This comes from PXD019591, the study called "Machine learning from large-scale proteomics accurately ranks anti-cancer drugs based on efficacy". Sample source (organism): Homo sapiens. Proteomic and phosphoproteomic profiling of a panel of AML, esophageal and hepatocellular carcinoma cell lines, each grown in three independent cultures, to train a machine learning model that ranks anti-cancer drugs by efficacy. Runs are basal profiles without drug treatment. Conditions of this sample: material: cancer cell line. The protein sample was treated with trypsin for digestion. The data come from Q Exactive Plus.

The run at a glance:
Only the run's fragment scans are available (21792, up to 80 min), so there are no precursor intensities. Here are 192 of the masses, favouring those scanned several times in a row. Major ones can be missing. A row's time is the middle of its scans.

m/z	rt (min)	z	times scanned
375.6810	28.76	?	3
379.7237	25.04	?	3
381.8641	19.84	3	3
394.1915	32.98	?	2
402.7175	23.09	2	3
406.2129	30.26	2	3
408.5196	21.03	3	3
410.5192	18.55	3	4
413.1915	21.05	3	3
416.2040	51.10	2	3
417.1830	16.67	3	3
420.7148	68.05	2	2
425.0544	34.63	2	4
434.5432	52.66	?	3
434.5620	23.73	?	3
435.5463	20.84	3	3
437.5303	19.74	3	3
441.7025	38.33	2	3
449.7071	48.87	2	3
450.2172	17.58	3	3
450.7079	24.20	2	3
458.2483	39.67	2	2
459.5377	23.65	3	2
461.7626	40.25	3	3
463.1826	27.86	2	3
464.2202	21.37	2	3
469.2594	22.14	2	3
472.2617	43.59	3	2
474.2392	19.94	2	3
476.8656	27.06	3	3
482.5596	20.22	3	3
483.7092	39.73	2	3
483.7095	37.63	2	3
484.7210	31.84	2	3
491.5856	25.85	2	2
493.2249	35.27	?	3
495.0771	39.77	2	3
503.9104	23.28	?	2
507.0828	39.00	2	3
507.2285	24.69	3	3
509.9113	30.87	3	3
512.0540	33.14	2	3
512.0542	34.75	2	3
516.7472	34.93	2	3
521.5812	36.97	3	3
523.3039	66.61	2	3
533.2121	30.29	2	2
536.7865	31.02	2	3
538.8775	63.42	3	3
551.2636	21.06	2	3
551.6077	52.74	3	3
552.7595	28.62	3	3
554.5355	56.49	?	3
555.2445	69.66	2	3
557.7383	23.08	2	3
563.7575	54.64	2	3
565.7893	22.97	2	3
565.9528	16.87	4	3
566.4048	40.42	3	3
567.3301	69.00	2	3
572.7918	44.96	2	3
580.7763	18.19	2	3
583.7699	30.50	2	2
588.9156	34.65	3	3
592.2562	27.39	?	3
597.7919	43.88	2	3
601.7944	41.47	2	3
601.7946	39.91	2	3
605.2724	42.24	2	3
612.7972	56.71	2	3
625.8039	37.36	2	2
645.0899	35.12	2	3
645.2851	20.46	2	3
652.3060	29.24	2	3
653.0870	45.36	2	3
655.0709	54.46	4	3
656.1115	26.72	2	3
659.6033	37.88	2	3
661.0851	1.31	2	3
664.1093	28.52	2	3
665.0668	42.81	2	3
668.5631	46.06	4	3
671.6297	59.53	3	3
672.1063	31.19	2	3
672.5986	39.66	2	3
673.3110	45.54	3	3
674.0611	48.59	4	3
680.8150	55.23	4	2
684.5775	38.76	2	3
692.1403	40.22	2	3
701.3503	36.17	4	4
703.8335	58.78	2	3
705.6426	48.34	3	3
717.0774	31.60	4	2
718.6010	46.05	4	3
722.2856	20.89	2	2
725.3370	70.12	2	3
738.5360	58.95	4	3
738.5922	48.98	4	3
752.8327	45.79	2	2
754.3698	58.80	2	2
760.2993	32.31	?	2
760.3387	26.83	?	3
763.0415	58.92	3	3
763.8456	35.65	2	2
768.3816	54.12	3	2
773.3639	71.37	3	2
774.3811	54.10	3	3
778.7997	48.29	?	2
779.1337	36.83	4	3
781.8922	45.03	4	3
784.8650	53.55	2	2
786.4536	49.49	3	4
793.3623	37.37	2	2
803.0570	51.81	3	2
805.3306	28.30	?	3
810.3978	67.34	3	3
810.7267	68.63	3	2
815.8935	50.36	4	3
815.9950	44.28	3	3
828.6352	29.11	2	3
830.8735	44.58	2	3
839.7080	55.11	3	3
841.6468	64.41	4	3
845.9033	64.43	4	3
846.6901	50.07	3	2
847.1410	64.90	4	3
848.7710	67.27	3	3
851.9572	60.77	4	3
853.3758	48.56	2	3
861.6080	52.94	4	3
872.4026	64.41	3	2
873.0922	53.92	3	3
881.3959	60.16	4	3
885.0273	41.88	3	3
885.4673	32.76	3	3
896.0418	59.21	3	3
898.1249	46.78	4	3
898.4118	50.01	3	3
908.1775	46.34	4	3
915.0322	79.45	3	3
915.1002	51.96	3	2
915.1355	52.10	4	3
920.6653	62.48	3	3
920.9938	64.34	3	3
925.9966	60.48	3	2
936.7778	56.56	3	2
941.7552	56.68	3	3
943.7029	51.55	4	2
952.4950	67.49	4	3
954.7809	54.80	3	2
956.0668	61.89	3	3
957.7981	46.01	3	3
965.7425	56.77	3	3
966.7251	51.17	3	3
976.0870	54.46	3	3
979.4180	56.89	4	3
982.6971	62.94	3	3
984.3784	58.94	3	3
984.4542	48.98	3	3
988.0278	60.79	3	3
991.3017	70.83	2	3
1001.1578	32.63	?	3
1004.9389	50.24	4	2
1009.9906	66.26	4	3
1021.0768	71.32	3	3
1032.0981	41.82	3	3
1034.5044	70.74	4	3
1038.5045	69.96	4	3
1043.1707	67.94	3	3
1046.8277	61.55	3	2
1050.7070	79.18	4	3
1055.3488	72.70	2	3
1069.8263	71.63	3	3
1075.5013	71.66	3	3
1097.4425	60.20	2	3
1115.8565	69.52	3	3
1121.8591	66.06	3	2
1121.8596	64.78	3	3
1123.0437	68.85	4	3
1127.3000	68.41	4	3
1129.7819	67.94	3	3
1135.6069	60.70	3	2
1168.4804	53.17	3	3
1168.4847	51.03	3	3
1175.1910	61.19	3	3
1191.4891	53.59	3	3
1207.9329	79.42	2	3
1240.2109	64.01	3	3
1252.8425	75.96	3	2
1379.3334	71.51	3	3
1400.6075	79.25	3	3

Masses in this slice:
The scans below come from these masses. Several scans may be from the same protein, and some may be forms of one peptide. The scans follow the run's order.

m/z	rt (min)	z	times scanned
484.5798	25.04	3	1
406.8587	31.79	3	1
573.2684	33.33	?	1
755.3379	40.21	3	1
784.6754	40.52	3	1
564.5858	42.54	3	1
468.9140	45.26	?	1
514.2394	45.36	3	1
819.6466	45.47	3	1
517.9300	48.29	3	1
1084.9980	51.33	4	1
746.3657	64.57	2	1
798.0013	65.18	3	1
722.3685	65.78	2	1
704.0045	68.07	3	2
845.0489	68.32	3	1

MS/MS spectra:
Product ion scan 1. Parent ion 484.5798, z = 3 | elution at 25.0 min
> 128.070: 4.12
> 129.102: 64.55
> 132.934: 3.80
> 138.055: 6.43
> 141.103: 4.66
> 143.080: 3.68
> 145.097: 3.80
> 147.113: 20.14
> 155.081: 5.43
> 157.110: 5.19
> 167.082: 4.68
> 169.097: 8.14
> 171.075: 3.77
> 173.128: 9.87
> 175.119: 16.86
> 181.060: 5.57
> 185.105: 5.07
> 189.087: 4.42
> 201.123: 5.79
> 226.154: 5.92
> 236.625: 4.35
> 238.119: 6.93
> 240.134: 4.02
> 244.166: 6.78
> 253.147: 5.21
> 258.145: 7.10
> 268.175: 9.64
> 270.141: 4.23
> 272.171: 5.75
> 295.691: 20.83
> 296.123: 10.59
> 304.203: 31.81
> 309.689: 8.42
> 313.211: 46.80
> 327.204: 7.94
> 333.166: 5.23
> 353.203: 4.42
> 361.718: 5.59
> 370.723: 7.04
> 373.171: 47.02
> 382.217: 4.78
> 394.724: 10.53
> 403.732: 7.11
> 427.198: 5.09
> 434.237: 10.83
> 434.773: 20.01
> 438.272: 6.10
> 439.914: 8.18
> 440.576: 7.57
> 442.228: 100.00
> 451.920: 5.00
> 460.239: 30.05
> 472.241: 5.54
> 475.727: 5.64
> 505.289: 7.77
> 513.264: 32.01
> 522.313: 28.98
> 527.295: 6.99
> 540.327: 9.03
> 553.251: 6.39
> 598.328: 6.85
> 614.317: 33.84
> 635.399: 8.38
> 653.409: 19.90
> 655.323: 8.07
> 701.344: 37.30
Interpretation: KRPASLSTAPS[Phospho]EK [80%]; alternatively KRPASLST[Phospho]APSEK [15%]
The peaks do not settle the modification site.
Source protein: Centrosomal protein of 131 kDa (CEP131, Q9UPN4)
Explained peaks for the first candidate: y1-18 at 129.102 | y1 at 147.113 | y2-18 at 258.145 | b2-17 at 268.175 | b6^2 at 327.204 | b7-18^2 at 361.718 | b7^2 at 370.723 | y4-98 at 442.228 | precursor-98^3 at 451.920 | b10^2 at 505.289 | y5-98 at 513.264 | b5-18 at 522.313 | b5 at 540.327 | y6-98 at 614.317 | b6-18 at 635.399 | b6 at 653.409 | y7-98 at 701.344

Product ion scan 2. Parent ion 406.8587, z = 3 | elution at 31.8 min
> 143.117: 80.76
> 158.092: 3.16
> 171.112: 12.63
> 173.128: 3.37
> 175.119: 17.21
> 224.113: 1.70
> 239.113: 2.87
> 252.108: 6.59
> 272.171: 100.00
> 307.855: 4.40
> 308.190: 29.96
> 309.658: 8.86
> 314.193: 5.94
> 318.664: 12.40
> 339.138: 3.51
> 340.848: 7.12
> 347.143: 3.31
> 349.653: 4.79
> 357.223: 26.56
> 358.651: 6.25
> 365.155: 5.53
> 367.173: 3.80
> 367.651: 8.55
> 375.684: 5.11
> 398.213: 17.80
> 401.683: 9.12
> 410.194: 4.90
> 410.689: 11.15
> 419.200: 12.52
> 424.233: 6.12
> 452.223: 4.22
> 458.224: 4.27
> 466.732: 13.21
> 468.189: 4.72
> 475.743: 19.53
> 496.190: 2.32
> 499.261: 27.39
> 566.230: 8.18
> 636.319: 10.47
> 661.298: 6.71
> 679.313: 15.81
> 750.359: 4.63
Interpretation: GLLSNHTGS[Phospho]PR [99%]
Source protein: Chromatin assembly factor 1 subunit A (CHAF1A, Q13111)
Explained peaks: a2 at 143.117 | y1-17 at 158.092 | b2 at 171.112 | y1 at 175.119 | internal NH-28 at 224.113 | internal HT at 239.113 | internal NH at 252.108 | y2 at 272.171 | y6-98^2 at 318.664 | internal SNH at 339.138 | y6-18^2 at 358.651 | y6^2 at 367.651 | y7-98^2 at 375.684 | y4-98 at 398.213 | y8-98^2 at 419.200 | internal LSNH at 452.223 | y8^2 at 468.189 | y9-98^2 at 475.743 | y4 at 496.190 | y5-98 at 499.261 | y6-98 at 636.319 | y7-98 at 750.359

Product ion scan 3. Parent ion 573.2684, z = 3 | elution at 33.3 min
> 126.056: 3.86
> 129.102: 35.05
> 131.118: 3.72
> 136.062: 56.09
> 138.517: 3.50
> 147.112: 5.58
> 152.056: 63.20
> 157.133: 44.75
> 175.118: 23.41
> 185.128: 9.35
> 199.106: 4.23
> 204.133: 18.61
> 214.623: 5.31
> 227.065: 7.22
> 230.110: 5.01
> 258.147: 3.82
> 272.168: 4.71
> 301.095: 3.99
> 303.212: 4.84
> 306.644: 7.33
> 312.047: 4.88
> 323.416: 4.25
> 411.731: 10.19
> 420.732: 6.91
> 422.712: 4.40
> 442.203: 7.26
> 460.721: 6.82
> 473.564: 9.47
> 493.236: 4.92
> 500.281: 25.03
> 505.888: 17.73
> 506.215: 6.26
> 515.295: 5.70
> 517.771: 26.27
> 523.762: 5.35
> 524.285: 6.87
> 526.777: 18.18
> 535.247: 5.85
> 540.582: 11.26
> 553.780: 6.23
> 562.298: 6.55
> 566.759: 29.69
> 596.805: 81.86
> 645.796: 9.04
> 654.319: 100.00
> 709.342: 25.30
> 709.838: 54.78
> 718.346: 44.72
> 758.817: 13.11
Interpretation: ALQDSAPDRPS[Phospho]PVER [98%]
Source protein: Histone-lysine N-methyltransferase EHMT1 (EHMT1, Q9H9B1)
Explained peaks: a2 at 157.133 | y1 at 175.118 | b2 at 185.128 | y7-98^2 at 411.731 | y7^2 at 460.721 | y4 at 500.281 | y9-98^2 at 517.771 | y9^2 at 566.759 | y11-98^2 at 596.805 | y11^2 at 645.796 | y12-98^2 at 654.319 | y13-98^2 at 718.346 | y13-17^2 at 758.817

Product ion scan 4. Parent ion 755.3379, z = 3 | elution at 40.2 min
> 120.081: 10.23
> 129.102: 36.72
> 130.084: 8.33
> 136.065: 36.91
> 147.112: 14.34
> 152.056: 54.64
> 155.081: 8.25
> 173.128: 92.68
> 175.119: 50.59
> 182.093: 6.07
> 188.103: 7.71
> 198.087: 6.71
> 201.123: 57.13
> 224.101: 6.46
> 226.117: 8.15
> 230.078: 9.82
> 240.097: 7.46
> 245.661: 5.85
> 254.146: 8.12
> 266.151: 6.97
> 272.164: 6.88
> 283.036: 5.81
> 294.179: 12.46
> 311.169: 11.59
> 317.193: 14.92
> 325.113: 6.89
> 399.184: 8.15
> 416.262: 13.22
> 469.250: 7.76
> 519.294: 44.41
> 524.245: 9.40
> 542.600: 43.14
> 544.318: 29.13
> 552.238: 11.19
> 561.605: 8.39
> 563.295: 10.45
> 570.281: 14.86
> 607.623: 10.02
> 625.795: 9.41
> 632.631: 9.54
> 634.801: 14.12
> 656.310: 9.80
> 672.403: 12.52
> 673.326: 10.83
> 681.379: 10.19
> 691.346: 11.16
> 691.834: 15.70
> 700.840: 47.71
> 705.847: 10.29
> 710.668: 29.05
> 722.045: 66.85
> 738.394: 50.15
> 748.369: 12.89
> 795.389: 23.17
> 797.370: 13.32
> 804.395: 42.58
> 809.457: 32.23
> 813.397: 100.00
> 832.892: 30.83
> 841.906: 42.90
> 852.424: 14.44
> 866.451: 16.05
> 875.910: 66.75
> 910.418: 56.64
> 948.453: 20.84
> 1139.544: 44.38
Interpretation: QSLSS[Phospho]ADNLESDAQGHQVAAR [90%]; alternatively QSLS[Phospho]SADNLESDAQGHQVAAR [5%]
The peaks do not settle the modification site.
Source protein: Brefeldin A-inhibited guanine nucleotide-exchange protein 2 (ARFGEF2, Q9Y6D5)
Explained peaks for the first candidate: y1 at 175.119 | a2 at 188.103 | b2-18 at 198.087 | b3-18 at 311.169 | y3 at 317.193 | b4-17 at 399.184 | y4 at 416.262 | y9^2 at 469.250 | y5 at 544.318 | y11^2 at 570.281 | y12-18^2 at 625.795 | y12^2 at 634.801 | y6 at 681.379 | y13^2 at 691.346 | y7 at 738.394 | y14^2 at 748.369 | y15-17^2 at 797.370 | y16-17^2 at 832.892 | y8 at 866.451 | y17-98^2 at 875.910 | y11 at 1139.544

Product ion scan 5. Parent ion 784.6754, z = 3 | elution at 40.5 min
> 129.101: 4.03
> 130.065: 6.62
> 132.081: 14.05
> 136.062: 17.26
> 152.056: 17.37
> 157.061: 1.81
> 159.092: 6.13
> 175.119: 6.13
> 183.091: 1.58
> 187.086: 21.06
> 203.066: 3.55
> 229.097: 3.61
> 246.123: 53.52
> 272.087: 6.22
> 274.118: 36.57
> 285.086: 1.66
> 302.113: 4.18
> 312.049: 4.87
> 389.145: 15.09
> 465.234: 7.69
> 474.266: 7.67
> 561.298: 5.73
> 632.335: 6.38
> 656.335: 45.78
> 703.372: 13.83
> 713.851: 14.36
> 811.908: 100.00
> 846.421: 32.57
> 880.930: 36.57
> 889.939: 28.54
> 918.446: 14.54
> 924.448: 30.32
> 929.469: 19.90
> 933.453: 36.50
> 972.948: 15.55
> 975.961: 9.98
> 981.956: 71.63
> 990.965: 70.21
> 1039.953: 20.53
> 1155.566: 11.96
Interpretation: SWDSSS[Phospho]PVDRPEPEAASPTTR [98%]
Source protein: Zinc finger C3HC-type protein 1 (ZC3HC1, Q86WB0)
Explained peaks: immonium W at 159.092 | y1 at 175.119 | internal DS at 203.066 | a2 at 246.123 | b2 at 274.118 | internal WD at 302.113 | b3 at 389.145 | y9^2 at 465.234 | y4 at 474.266 | y5 at 561.298 | y6 at 632.335 | y12^2 at 656.335 | y7 at 703.372 | y13^2 at 713.851 | y15^2 at 811.908 | y16-98^2 at 846.421 | y17-98^2 at 889.939 | y9 at 929.469 | y18-98^2 at 933.453 | y19-98^2 at 990.965 | y19^2 at 1039.953 | y11 at 1155.566

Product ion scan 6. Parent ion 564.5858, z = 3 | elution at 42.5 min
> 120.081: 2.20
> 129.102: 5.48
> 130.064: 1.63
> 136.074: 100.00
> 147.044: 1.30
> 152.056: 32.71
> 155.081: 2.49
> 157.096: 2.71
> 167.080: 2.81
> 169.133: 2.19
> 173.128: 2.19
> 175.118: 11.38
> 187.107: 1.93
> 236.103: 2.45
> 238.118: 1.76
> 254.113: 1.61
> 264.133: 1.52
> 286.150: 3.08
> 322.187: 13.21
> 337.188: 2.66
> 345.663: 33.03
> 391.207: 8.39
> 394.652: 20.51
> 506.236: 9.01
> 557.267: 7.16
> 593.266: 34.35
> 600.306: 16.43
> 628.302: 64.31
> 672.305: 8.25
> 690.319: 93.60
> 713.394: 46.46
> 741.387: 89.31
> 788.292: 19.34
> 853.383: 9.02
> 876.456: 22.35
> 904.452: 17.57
Interpretation: ERPSSAIYPSDS[Phospho]FR [95%]; alternatively ERPSSAIYPS[Phospho]DSFR [5%]
The peaks do not settle the modification site.
Source protein: Rho guanine nucleotide exchange factor 2 (ARHGEF2, Q92974)
Explained peaks for the first candidate: immonium F at 120.081 | immonium Y at 136.074 | y1 at 175.118 | b2 at 286.150 | y2 at 322.187 | y6-98^2 at 345.663 | y3-98 at 391.207 | y6^2 at 394.652 | y4-98 at 506.236 | b5 at 557.267 | y5-98 at 593.266 | a6 at 600.306 | b6 at 628.302 | y6-98 at 690.319 | a7 at 713.394 | b7 at 741.387 | y6 at 788.292 | y7-98 at 853.383 | a8 at 876.456 | b8 at 904.452

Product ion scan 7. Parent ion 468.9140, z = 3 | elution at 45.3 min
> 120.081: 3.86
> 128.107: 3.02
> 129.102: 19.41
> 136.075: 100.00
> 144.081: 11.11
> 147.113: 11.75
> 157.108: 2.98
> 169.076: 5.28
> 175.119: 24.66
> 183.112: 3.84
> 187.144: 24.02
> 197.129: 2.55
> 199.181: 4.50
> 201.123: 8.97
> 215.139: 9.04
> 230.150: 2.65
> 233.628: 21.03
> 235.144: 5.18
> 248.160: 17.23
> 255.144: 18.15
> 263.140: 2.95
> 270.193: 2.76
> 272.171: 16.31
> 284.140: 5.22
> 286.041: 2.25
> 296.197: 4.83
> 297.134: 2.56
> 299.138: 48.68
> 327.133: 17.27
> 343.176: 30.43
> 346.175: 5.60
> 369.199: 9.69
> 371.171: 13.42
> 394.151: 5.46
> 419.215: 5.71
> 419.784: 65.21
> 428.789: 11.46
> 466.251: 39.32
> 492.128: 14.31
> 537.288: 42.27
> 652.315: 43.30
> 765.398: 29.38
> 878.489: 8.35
Interpretation: YYVTIIDAPGHR [99%]
Source protein: Elongation factor 1-alpha 1 (EEF1A1, P68104) (or a close relative)
Explained peaks: immonium Y at 136.075 | y1-18 at 157.108 | y1 at 175.119 | internal VT-18 at 183.112 | internal TI-28 at 187.144 | internal TI-18 at 197.129 | internal VT at 201.123 | internal TI at 215.139 | y4^2 at 233.628 | internal YV-28 at 235.144 | internal YV at 263.140 | a2 at 299.138 | b2 at 327.133 | y3 at 369.199 | y4 at 466.251 | y5 at 537.288 | y6 at 652.315 | y7 at 765.398 | y8 at 878.489

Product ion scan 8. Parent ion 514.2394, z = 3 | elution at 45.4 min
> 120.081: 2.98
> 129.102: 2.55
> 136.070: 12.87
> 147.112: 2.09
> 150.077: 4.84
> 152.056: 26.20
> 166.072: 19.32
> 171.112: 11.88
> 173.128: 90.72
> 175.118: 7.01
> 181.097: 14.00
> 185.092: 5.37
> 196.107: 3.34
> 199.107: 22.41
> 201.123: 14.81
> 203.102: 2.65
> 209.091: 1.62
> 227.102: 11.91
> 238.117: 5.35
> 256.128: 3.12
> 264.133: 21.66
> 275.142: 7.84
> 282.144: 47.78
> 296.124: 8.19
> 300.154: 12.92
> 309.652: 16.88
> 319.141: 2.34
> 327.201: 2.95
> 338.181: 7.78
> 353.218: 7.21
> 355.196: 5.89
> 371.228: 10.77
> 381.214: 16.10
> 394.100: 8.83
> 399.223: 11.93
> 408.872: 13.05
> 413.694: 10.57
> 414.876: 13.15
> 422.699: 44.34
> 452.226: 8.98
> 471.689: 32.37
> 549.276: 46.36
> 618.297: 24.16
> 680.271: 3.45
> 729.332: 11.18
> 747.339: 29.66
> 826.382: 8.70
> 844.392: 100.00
Interpretation: SLPTTVPES[Phospho]PNYR [99%]
Source protein: La-related protein 1 (LARP1, Q6PKG0)
Explained peaks: internal PT-28 at 171.112 | a2 at 173.128 | y1 at 175.118 | internal PT-18 at 181.097 | internal TT-18 at 185.092 | internal PT at 199.107 | b2 at 201.123 | internal TT at 203.102 | internal PE-18 at 209.091 | internal PE at 227.102 | y4^2 at 275.142 | internal PTT-18 at 282.144 | internal PTT at 300.154 | y5-98^2 at 309.652 | y2 at 338.181 | a4 at 371.228 | b4-18 at 381.214 | internal PES[Phospho] at 394.100 | b4 at 399.223 | y7-98^2 at 422.699 | y3 at 452.226 | y7^2 at 471.689 | y4 at 549.276 | y5-98 at 618.297 | y6-98 at 747.339 | y7-98 at 844.392

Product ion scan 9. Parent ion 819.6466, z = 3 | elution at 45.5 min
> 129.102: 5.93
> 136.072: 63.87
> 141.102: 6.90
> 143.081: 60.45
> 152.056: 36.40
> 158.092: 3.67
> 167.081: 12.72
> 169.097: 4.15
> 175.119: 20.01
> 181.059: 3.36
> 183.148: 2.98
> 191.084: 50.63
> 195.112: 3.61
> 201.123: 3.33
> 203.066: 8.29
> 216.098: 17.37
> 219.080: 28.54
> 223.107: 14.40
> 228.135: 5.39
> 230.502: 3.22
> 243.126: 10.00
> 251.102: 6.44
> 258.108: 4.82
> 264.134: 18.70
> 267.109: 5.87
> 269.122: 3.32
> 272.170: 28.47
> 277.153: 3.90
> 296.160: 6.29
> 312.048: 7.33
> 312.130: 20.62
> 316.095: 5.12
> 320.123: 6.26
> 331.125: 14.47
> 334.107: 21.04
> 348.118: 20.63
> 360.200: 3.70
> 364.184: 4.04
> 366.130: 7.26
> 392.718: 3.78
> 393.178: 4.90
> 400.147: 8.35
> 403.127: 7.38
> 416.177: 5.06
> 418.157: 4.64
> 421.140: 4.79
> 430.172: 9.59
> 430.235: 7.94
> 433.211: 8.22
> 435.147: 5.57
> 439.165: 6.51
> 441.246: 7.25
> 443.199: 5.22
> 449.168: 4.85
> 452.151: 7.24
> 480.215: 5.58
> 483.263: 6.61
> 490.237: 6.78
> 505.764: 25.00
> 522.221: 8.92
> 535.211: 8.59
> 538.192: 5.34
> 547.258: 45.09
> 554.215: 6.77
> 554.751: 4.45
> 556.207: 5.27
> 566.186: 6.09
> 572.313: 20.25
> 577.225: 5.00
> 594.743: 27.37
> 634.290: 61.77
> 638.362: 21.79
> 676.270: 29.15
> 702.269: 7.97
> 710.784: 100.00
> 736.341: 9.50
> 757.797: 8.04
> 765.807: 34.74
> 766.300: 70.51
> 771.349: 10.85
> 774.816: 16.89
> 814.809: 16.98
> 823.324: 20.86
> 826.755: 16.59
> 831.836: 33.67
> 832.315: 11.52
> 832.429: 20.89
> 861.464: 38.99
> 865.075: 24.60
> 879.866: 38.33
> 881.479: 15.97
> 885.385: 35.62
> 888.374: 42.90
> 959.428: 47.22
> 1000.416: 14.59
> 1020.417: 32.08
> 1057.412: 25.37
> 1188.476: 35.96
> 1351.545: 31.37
Interpretation: SMDSYLNQS[Phospho]YGMDNHSGGGGGSR [99%]
Source protein: DBIRD complex subunit ZNF326 (ZNF326, Q5BKZ1)
Explained peaks: y1-17 at 158.092 | y1 at 175.119 | a2 at 191.084 | b2 at 219.080 | b3-18 at 316.095 | b3 at 334.107 | internal DSY-18 at 348.118 | internal SYL at 364.184 | internal DSY at 366.130 | b4-18 at 403.127 | b4 at 421.140 | y5 at 433.211 | y10^2 at 443.199 | y6 at 490.237 | y7 at 547.258 | b5-18 at 566.186 | y13^2 at 594.743 | y8 at 634.290 | y14^2 at 676.270 | y15-98^2 at 710.784 | y9 at 771.349 | y16-98^2 at 774.816 | y17-98^2 at 831.836 | y10 at 885.385 | y18-98^2 at 888.374 | y11 at 1000.416 | y13 at 1188.476 | y14 at 1351.545

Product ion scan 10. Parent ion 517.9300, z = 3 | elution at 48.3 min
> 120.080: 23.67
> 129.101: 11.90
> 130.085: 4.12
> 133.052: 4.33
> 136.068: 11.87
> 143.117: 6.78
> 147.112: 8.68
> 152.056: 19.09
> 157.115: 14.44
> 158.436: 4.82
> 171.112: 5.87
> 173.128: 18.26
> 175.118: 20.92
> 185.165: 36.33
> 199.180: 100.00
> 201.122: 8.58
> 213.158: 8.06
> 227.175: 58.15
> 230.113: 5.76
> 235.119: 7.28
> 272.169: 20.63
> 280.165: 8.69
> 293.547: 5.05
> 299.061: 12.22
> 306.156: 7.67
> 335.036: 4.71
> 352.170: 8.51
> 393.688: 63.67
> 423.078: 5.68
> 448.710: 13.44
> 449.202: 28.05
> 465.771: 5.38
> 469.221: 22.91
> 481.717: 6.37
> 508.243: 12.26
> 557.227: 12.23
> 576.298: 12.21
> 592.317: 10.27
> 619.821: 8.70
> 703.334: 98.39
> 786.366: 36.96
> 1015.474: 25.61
Interpretation: ILIVTQT[Phospho]PHYMR [99%]
Source protein: La-related protein 1 (LARP1, Q6PKG0)
Explained peaks: internal VT-28 at 173.128 | y1 at 175.118 | internal IV-28 at 185.165 | a2 at 199.180 | internal VT at 201.122 | internal IV at 213.158 | b2 at 227.175 | internal TQ at 230.113 | y3^2 at 235.119 | y2 at 306.156 | y5^2 at 352.170 | y6-98^2 at 393.688 | y3 at 469.221 | y8-98^2 at 508.243 | y8^2 at 557.227 | y5 at 703.334 | y6-98 at 786.366 | y8-98 at 1015.474

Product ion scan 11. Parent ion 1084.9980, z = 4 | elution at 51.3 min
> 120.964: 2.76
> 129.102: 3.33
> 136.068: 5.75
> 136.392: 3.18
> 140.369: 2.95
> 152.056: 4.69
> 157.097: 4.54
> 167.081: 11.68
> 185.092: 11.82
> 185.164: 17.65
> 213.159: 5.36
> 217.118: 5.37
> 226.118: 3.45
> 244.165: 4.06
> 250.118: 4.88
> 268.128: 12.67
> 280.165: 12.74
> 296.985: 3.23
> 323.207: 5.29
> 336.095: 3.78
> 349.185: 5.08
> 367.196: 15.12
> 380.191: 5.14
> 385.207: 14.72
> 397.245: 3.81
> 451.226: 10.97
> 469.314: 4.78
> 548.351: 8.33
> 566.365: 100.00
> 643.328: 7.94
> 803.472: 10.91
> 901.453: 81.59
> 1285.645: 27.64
Interpretation: VLPSISLS[Phospho]PGPQPPKS[Phospho]PGPHSEEEDEAEPSTVPGT[Phospho]PPPKK [25%]; alternatively VLPSIS[Phospho]LS[Phospho]PGPQPPKSPGPHSEEEDEAEPSTVPGT[Phospho]PPPKK [10%]; alternatively VLPSIS[Phospho]LSPGPQPPKS[Phospho]PGPHSEEEDEAEPSTVPGT[Phospho]PPPKK [5%]; alternatively VLPSISLS[Phospho]PGPQPPKSPGPHS[Phospho]EEEDEAEPSTVPGT[Phospho]PPPKK [5%]
The peaks do not settle the modification site.
Source protein: Cell cycle checkpoint control protein RAD9A (RAD9A, Q99638), if the peptide is right
Explained peaks for the first candidate: y1-18 at 129.102 | internal PS-28 at 157.097 | internal PS-18 at 167.081 | internal PS at 185.092 | a2 at 185.164 | b2 at 213.159 | internal PQ at 226.118 | internal PPK at 323.207 | internal PGT[Phospho] at 336.095 | internal PGPQ at 380.191 | internal PSIS at 385.207 | b4 at 397.245 | y8^2 at 451.226 | y4 at 469.314 | y5 at 566.365 | y12^2 at 643.328 | y8-98 at 803.472 | y8 at 901.453 | y12 at 1285.645

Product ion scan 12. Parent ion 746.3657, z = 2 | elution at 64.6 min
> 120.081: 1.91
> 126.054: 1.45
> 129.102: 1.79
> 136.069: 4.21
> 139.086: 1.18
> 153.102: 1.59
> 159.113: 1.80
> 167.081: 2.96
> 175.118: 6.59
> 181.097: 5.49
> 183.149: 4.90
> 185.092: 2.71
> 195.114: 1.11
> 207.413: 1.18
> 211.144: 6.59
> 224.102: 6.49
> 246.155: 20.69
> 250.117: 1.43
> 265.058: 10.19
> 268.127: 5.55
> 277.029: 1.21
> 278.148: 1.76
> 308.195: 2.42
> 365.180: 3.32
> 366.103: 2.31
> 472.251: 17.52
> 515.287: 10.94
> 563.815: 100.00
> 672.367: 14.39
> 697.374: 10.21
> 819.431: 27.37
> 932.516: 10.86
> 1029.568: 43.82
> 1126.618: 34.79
Interpretation: S[Phospho]PTPPLFSLPEAR [90%]; alternatively SPT[Phospho]PPLFSLPEAR [10%]
The peaks do not settle the modification site.
Source protein: THO complex subunit 1 (THOC1, Q96FV9)
Explained peaks for the first candidate: immonium F at 120.081 | b2-98 at 167.081 | y1 at 175.118 | internal PL-28 at 183.149 | internal PP at 195.114 | internal PL at 211.144 | y2 at 246.155 | b2 at 265.058 | b3-98 at 268.127 | internal PPL at 308.195 | b4-98 at 365.180 | b3 at 366.103 | y4 at 472.251 | y9^2 at 515.287 | y10^2 at 563.815 | y6 at 672.367 | precursor-98^2 at 697.374 | y7 at 819.431 | y8 at 932.516 | y9 at 1029.568 | y10 at 1126.618

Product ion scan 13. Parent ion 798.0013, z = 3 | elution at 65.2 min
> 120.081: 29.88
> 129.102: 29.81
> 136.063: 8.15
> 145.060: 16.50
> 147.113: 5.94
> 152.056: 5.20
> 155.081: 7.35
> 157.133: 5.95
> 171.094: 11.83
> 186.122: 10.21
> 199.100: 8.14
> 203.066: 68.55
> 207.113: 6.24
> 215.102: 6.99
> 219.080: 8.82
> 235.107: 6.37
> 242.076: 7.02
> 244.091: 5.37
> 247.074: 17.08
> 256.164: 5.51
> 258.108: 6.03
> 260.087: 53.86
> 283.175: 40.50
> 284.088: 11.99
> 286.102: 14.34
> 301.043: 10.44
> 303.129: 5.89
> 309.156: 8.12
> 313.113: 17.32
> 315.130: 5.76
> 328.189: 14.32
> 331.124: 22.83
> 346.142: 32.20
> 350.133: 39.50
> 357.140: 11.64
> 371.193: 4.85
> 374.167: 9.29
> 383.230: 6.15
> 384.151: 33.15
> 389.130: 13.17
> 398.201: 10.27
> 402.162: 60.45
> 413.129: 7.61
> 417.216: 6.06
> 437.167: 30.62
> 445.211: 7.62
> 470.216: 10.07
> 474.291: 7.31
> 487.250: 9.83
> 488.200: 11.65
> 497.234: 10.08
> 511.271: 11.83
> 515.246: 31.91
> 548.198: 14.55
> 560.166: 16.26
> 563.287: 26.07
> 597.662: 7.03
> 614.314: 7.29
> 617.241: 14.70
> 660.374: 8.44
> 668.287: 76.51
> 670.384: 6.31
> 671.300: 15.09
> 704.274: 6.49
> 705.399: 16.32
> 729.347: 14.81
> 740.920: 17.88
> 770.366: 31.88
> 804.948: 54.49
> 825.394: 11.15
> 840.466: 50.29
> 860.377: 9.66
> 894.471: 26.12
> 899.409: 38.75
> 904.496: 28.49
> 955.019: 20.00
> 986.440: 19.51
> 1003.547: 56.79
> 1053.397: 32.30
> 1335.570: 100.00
Interpretation: SGDAAIVDMVPGKPMC[Carbamidomethyl]VESFS[Phospho]D [99%]
Source protein: Elongation factor 1-alpha 1 (EEF1A1, P68104) (or a close relative)
Explained peaks: immonium F at 120.081 | b2 at 145.060 | internal PG at 155.081 | internal GK at 186.122 | y2-98 at 203.066 | internal SF-28 at 207.113 | internal VD at 215.102 | internal DM-28 at 219.080 | internal SF at 235.107 | b3-18 at 242.076 | internal GDA at 244.091 | internal DM at 247.074 | internal AAI at 256.164 | internal DAA at 258.108 | b3 at 260.087 | internal PGK at 283.175 | y2 at 301.043 | a4 at 303.129 | b4-18 at 313.113 | internal GDAA at 315.130 | b4 at 331.124 | internal VDM at 346.142 | y3-98 at 350.133 | internal DAAI at 371.193 | a5 at 374.167 | b5-18 at 384.151 | internal PMC[Carbamidomethyl] at 389.130 | b5 at 402.162 | y4-98 at 437.167 | internal VDMV at 445.211 | a6 at 487.250 | internal PMC[Carbamidomethyl]V at 488.200 | b6-18 at 497.234 | internal PGKPM at 511.271 | b6 at 515.246 | b7 at 614.314 | internal PMC[Carbamidomethyl]VE at 617.241 | y12-98^2 at 668.287 | internal PGKPMC[Carbamidomethyl] at 671.300 | internal PMC[Carbamidomethyl]VES at 704.274 | b8 at 729.347 | b9 at 860.377 | y9-98 at 1053.397 | y12-98 at 1335.570

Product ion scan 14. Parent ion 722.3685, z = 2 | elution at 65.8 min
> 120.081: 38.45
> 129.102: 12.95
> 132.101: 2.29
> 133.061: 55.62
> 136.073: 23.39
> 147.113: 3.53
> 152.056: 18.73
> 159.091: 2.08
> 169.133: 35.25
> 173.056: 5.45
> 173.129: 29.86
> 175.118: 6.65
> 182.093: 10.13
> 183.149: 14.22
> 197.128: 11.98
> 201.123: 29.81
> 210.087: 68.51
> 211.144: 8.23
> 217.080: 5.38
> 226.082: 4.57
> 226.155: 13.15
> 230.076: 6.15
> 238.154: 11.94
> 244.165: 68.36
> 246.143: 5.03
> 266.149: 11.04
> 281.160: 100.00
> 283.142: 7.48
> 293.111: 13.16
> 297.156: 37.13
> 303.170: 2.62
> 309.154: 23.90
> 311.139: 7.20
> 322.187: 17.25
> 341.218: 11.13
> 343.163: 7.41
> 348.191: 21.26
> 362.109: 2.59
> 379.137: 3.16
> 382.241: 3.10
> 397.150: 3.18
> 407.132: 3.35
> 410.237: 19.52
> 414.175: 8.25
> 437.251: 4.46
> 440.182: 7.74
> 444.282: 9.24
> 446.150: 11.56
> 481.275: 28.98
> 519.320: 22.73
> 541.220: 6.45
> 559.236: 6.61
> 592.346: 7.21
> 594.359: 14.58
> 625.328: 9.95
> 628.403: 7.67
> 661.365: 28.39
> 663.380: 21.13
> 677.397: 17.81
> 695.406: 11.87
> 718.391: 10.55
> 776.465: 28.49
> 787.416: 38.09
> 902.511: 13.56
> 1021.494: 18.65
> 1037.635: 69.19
Interpretation: unknown

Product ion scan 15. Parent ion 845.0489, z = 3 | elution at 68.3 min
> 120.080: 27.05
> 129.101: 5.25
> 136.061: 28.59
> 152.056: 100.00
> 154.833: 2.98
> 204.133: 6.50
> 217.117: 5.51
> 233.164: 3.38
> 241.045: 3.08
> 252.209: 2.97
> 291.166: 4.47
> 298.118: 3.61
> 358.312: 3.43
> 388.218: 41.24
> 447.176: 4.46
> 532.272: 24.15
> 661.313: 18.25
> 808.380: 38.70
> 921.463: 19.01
Interpretation: SGS[Phospho]PRPTEPTDFLM[Oxidation]LFEGSPSGK [55%]; alternatively SGSPRPT[Phospho]EPTDFLM[Oxidation]LFEGSPSGK [15%]; alternatively S[Phospho]GSPRPTEPTDFLM[Oxidation]LFEGSPSGK [10%]; alternatively SGSPRPTEPT[Phospho]DFLM[Oxidation]LFEGSPSGK [10%]
The peaks do not settle the modification site.
Source protein: Centrosomal protein of 131 kDa (CEP131, Q9UPN4)
Explained peaks for the first candidate: immonium F at 120.080 | y1-18 at 129.101 | y2 at 204.133 | y3 at 291.166 | y4 at 388.218 | y6 at 532.272 | y7 at 661.313 | y8 at 808.380 | y9 at 921.463

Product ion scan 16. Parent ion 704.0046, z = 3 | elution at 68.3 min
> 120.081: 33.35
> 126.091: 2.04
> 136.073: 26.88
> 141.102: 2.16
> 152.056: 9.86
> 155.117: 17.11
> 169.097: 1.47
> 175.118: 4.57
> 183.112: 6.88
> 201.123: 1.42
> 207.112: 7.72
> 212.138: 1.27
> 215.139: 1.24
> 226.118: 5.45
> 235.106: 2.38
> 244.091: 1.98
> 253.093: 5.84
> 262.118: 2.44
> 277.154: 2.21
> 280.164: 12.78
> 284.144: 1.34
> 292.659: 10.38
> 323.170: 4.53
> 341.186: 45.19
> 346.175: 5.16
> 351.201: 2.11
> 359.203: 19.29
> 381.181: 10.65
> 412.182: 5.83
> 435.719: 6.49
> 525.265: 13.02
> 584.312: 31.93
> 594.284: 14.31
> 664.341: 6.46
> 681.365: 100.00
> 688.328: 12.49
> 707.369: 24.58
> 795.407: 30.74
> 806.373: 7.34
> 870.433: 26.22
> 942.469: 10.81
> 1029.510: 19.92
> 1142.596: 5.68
Interpretation: S[Phospho]LPAGDALYLSFNPPQPSR [99%]
Source protein: Rho guanine nucleotide exchange factor 2 (ARHGEF2, Q92974)
Explained peaks: immonium F at 120.081 | immonium Y at 136.073 | internal PA-28 at 141.102 | internal PA at 169.097 | y1 at 175.118 | b2-98 at 183.112 | internal LS at 201.123 | internal SF-28 at 207.112 | internal PQ at 226.118 | internal SF at 235.106 | internal AGD at 244.091 | a2 at 253.093 | internal FN at 262.118 | internal LY at 277.154 | b3-98 at 280.164 | y5-17^2 at 284.144 | y5^2 at 292.659 | internal PPQ at 323.170 | y6^2 at 341.186 | b4-98 at 351.201 | y3 at 359.203 | internal PAGDA at 412.182 | internal PAGDAL at 525.265 | y5 at 584.312 | b7-98 at 594.284 | y6-17 at 664.341 | y6 at 681.365 | b8-98 at 707.369 | y7 at 795.407 | b9-98 at 870.433 | y8 at 942.469 | y9 at 1029.510 | y10 at 1142.596

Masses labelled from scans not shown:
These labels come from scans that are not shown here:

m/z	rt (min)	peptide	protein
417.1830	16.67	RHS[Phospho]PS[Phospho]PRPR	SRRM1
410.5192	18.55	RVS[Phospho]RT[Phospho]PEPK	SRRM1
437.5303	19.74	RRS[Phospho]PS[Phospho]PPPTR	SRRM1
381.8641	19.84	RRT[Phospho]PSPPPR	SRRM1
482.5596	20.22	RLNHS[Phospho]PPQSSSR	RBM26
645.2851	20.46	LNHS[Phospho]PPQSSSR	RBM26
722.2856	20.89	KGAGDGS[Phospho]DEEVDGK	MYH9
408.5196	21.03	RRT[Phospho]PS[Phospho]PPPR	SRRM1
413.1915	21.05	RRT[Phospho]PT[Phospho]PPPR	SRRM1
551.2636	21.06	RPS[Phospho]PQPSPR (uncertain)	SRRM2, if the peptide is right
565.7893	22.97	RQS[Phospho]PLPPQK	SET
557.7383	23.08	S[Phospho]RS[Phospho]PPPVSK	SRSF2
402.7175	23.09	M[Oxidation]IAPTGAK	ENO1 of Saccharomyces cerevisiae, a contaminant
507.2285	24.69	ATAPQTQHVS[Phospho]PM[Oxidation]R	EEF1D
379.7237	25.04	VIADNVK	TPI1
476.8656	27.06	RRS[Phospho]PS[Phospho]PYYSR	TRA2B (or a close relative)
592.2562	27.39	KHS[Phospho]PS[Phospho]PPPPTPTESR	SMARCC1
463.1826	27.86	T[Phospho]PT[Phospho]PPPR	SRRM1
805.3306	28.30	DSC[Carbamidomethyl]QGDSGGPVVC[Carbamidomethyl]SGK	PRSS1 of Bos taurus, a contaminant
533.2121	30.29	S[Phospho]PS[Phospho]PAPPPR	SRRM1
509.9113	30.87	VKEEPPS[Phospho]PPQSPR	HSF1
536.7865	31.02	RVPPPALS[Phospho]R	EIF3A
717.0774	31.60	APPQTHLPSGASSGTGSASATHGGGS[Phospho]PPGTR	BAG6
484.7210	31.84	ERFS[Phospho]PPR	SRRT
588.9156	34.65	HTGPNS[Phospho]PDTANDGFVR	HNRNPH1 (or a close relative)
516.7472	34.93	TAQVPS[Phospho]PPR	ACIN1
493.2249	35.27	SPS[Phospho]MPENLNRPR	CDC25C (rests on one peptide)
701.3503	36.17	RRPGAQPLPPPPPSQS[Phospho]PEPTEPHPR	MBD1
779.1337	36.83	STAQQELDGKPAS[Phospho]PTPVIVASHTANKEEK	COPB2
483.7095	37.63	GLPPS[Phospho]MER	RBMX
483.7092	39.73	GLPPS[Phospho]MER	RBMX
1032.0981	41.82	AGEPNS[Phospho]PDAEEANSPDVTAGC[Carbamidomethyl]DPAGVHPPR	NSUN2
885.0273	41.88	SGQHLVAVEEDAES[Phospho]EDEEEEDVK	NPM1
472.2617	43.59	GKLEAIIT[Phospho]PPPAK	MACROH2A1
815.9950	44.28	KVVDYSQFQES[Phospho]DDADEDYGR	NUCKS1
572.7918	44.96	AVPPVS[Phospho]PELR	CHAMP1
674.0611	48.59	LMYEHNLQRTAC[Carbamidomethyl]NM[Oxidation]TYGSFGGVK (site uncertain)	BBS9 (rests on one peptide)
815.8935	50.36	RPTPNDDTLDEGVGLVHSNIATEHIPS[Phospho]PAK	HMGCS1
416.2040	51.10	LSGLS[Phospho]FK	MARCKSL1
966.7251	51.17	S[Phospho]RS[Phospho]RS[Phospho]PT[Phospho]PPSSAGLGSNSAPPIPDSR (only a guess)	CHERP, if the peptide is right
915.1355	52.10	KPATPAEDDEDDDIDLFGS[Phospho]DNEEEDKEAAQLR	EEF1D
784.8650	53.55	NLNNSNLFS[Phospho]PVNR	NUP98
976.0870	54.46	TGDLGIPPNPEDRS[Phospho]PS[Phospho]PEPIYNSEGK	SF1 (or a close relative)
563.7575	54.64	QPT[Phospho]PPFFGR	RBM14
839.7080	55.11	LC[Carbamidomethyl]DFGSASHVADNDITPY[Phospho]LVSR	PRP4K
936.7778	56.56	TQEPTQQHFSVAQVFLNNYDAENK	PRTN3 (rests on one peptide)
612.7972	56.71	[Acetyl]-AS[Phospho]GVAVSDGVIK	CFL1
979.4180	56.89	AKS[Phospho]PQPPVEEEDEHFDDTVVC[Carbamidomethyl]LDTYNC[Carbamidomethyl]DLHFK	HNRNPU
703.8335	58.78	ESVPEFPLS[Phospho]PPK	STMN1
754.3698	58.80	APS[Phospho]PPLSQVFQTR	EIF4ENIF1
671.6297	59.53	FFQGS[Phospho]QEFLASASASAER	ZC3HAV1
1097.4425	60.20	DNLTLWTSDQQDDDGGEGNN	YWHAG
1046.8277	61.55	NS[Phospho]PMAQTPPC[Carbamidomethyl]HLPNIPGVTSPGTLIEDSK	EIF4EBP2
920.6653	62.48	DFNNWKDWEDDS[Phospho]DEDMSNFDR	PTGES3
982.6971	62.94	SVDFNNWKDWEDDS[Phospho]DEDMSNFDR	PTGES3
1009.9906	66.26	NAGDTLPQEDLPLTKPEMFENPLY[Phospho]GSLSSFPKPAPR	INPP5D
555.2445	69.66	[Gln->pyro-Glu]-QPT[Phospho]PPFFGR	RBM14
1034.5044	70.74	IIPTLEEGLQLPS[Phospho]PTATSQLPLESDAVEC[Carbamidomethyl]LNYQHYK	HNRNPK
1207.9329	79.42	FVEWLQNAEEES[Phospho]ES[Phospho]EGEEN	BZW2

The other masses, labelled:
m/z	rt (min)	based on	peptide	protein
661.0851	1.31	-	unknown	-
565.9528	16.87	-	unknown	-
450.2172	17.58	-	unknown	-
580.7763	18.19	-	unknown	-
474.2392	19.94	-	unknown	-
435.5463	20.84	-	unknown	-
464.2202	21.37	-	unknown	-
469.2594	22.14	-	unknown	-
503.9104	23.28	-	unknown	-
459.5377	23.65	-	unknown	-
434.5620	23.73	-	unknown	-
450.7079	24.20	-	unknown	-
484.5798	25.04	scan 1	KRPASLSTAPS[Phospho]EK (site uncertain)	CEP131
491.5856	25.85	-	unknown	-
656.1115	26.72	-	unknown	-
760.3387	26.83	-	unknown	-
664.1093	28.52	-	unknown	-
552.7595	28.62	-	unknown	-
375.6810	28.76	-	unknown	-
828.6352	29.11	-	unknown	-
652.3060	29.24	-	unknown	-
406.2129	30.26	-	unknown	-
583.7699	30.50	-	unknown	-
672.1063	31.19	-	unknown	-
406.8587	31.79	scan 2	GLLSNHTGS[Phospho]PR	CHAF1A
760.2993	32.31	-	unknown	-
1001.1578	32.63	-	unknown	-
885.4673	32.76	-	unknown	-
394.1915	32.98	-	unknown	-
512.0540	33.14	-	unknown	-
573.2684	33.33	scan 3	ALQDSAPDRPS[Phospho]PVER	EHMT1
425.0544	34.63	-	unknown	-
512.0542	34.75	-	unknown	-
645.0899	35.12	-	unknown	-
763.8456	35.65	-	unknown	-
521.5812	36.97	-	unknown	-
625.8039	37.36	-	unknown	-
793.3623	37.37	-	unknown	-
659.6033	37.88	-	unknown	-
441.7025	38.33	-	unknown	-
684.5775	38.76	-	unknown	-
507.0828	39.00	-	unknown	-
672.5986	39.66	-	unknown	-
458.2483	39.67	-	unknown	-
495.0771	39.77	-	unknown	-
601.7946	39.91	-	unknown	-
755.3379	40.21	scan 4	QSLSS[Phospho]ADNLESDAQGHQVAAR (site uncertain)	ARFGEF2
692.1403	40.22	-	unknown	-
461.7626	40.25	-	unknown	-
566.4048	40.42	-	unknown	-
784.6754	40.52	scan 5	SWDSSS[Phospho]PVDRPEPEAASPTTR	ZC3HC1
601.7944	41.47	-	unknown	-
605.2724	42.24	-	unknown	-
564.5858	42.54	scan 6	ERPSSAIYPSDS[Phospho]FR (site uncertain)	ARHGEF2
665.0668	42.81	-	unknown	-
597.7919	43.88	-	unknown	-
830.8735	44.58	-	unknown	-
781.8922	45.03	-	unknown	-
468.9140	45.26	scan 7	YYVTIIDAPGHR	EEF1A1 (or a close relative)
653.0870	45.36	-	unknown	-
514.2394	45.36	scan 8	SLPTTVPES[Phospho]PNYR	LARP1
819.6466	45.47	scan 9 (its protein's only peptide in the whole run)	SMDSYLNQS[Phospho]YGMDNHSGGGGGSR	ZNF326 (rests on one peptide)
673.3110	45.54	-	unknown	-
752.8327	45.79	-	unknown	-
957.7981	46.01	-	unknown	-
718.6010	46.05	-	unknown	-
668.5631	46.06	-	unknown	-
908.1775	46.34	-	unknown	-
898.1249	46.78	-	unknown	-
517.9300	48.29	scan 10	ILIVTQT[Phospho]PHYMR	LARP1
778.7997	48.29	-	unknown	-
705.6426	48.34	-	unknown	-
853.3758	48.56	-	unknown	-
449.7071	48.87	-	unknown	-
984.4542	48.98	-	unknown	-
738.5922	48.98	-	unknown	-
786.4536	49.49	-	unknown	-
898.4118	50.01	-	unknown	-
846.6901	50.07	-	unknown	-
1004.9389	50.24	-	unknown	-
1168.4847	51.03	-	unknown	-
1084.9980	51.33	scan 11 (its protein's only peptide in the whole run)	VLPSISLS[Phospho]PGPQPPKS[Phospho]PGPHSEEEDEAEPSTVPGT[Phospho]PPPKK (only a guess)	RAD9A, if the peptide is right (rests on one peptide)
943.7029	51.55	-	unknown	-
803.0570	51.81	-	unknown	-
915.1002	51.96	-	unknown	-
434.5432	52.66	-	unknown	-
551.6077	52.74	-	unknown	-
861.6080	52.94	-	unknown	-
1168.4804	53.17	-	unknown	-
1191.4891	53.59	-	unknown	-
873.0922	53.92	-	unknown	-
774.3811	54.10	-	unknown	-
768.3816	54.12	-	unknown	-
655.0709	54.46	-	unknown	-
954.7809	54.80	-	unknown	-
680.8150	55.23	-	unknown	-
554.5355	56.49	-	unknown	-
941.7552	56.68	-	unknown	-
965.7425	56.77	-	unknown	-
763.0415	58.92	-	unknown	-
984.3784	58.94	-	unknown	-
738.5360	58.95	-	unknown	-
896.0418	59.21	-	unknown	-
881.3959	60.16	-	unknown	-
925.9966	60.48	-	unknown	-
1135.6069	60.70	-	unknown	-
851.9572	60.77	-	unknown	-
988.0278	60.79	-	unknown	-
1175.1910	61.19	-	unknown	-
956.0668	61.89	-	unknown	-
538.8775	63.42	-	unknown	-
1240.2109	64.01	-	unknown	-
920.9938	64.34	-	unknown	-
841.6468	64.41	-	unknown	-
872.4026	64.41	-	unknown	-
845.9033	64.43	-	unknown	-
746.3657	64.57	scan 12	S[Phospho]PTPPLFSLPEAR (site uncertain)	THOC1
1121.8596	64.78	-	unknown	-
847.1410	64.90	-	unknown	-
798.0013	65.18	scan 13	SGDAAIVDMVPGKPMC[Carbamidomethyl]VESFS[Phospho]D	EEF1A1 (or a close relative)
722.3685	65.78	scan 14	unknown	-
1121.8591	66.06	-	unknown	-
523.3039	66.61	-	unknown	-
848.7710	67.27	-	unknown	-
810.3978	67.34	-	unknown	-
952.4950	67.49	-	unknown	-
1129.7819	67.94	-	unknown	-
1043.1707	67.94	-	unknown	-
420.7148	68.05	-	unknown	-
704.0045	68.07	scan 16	S[Phospho]LPAGDALYLSFNPPQPSR	ARHGEF2
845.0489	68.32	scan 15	SGS[Phospho]PRPTEPTDFLM[Oxidation]LFEGSPSGK (site uncertain)	CEP131
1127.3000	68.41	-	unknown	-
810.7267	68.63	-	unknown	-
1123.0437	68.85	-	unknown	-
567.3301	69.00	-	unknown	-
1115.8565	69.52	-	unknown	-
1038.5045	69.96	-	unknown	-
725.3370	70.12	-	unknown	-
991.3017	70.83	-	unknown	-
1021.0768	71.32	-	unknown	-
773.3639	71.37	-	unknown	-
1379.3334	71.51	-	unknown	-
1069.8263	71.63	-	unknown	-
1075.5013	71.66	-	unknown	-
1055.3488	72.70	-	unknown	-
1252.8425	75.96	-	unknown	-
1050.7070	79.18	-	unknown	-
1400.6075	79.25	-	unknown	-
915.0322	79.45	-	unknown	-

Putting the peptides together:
- Scans 1 and 15: 2 peptides of Centrosomal protein of 131 kDa (CEP131, Q9UPN4). These scans cover residues 87-122 of its 1083 residues.
- Scans 6 and 16: 2 peptides of Rho guanine nucleotide exchange factor 2 (ARHGEF2, Q92974). These scans cover residues 118-131 and 886-904 of its 986 residues.
- Scans 7 and 13: 2 peptides of Elongation factor 1-alpha 1 (EEF1A1, P68104). These scans cover residues 85-96 and 396-417 of its 462 residues. Each could also come from a close relative.
- Scans 8 and 10: 2 peptides of La-related protein 1 (LARP1, Q6PKG0). These scans cover residues 643-654 and 766-778 of its 1096 residues.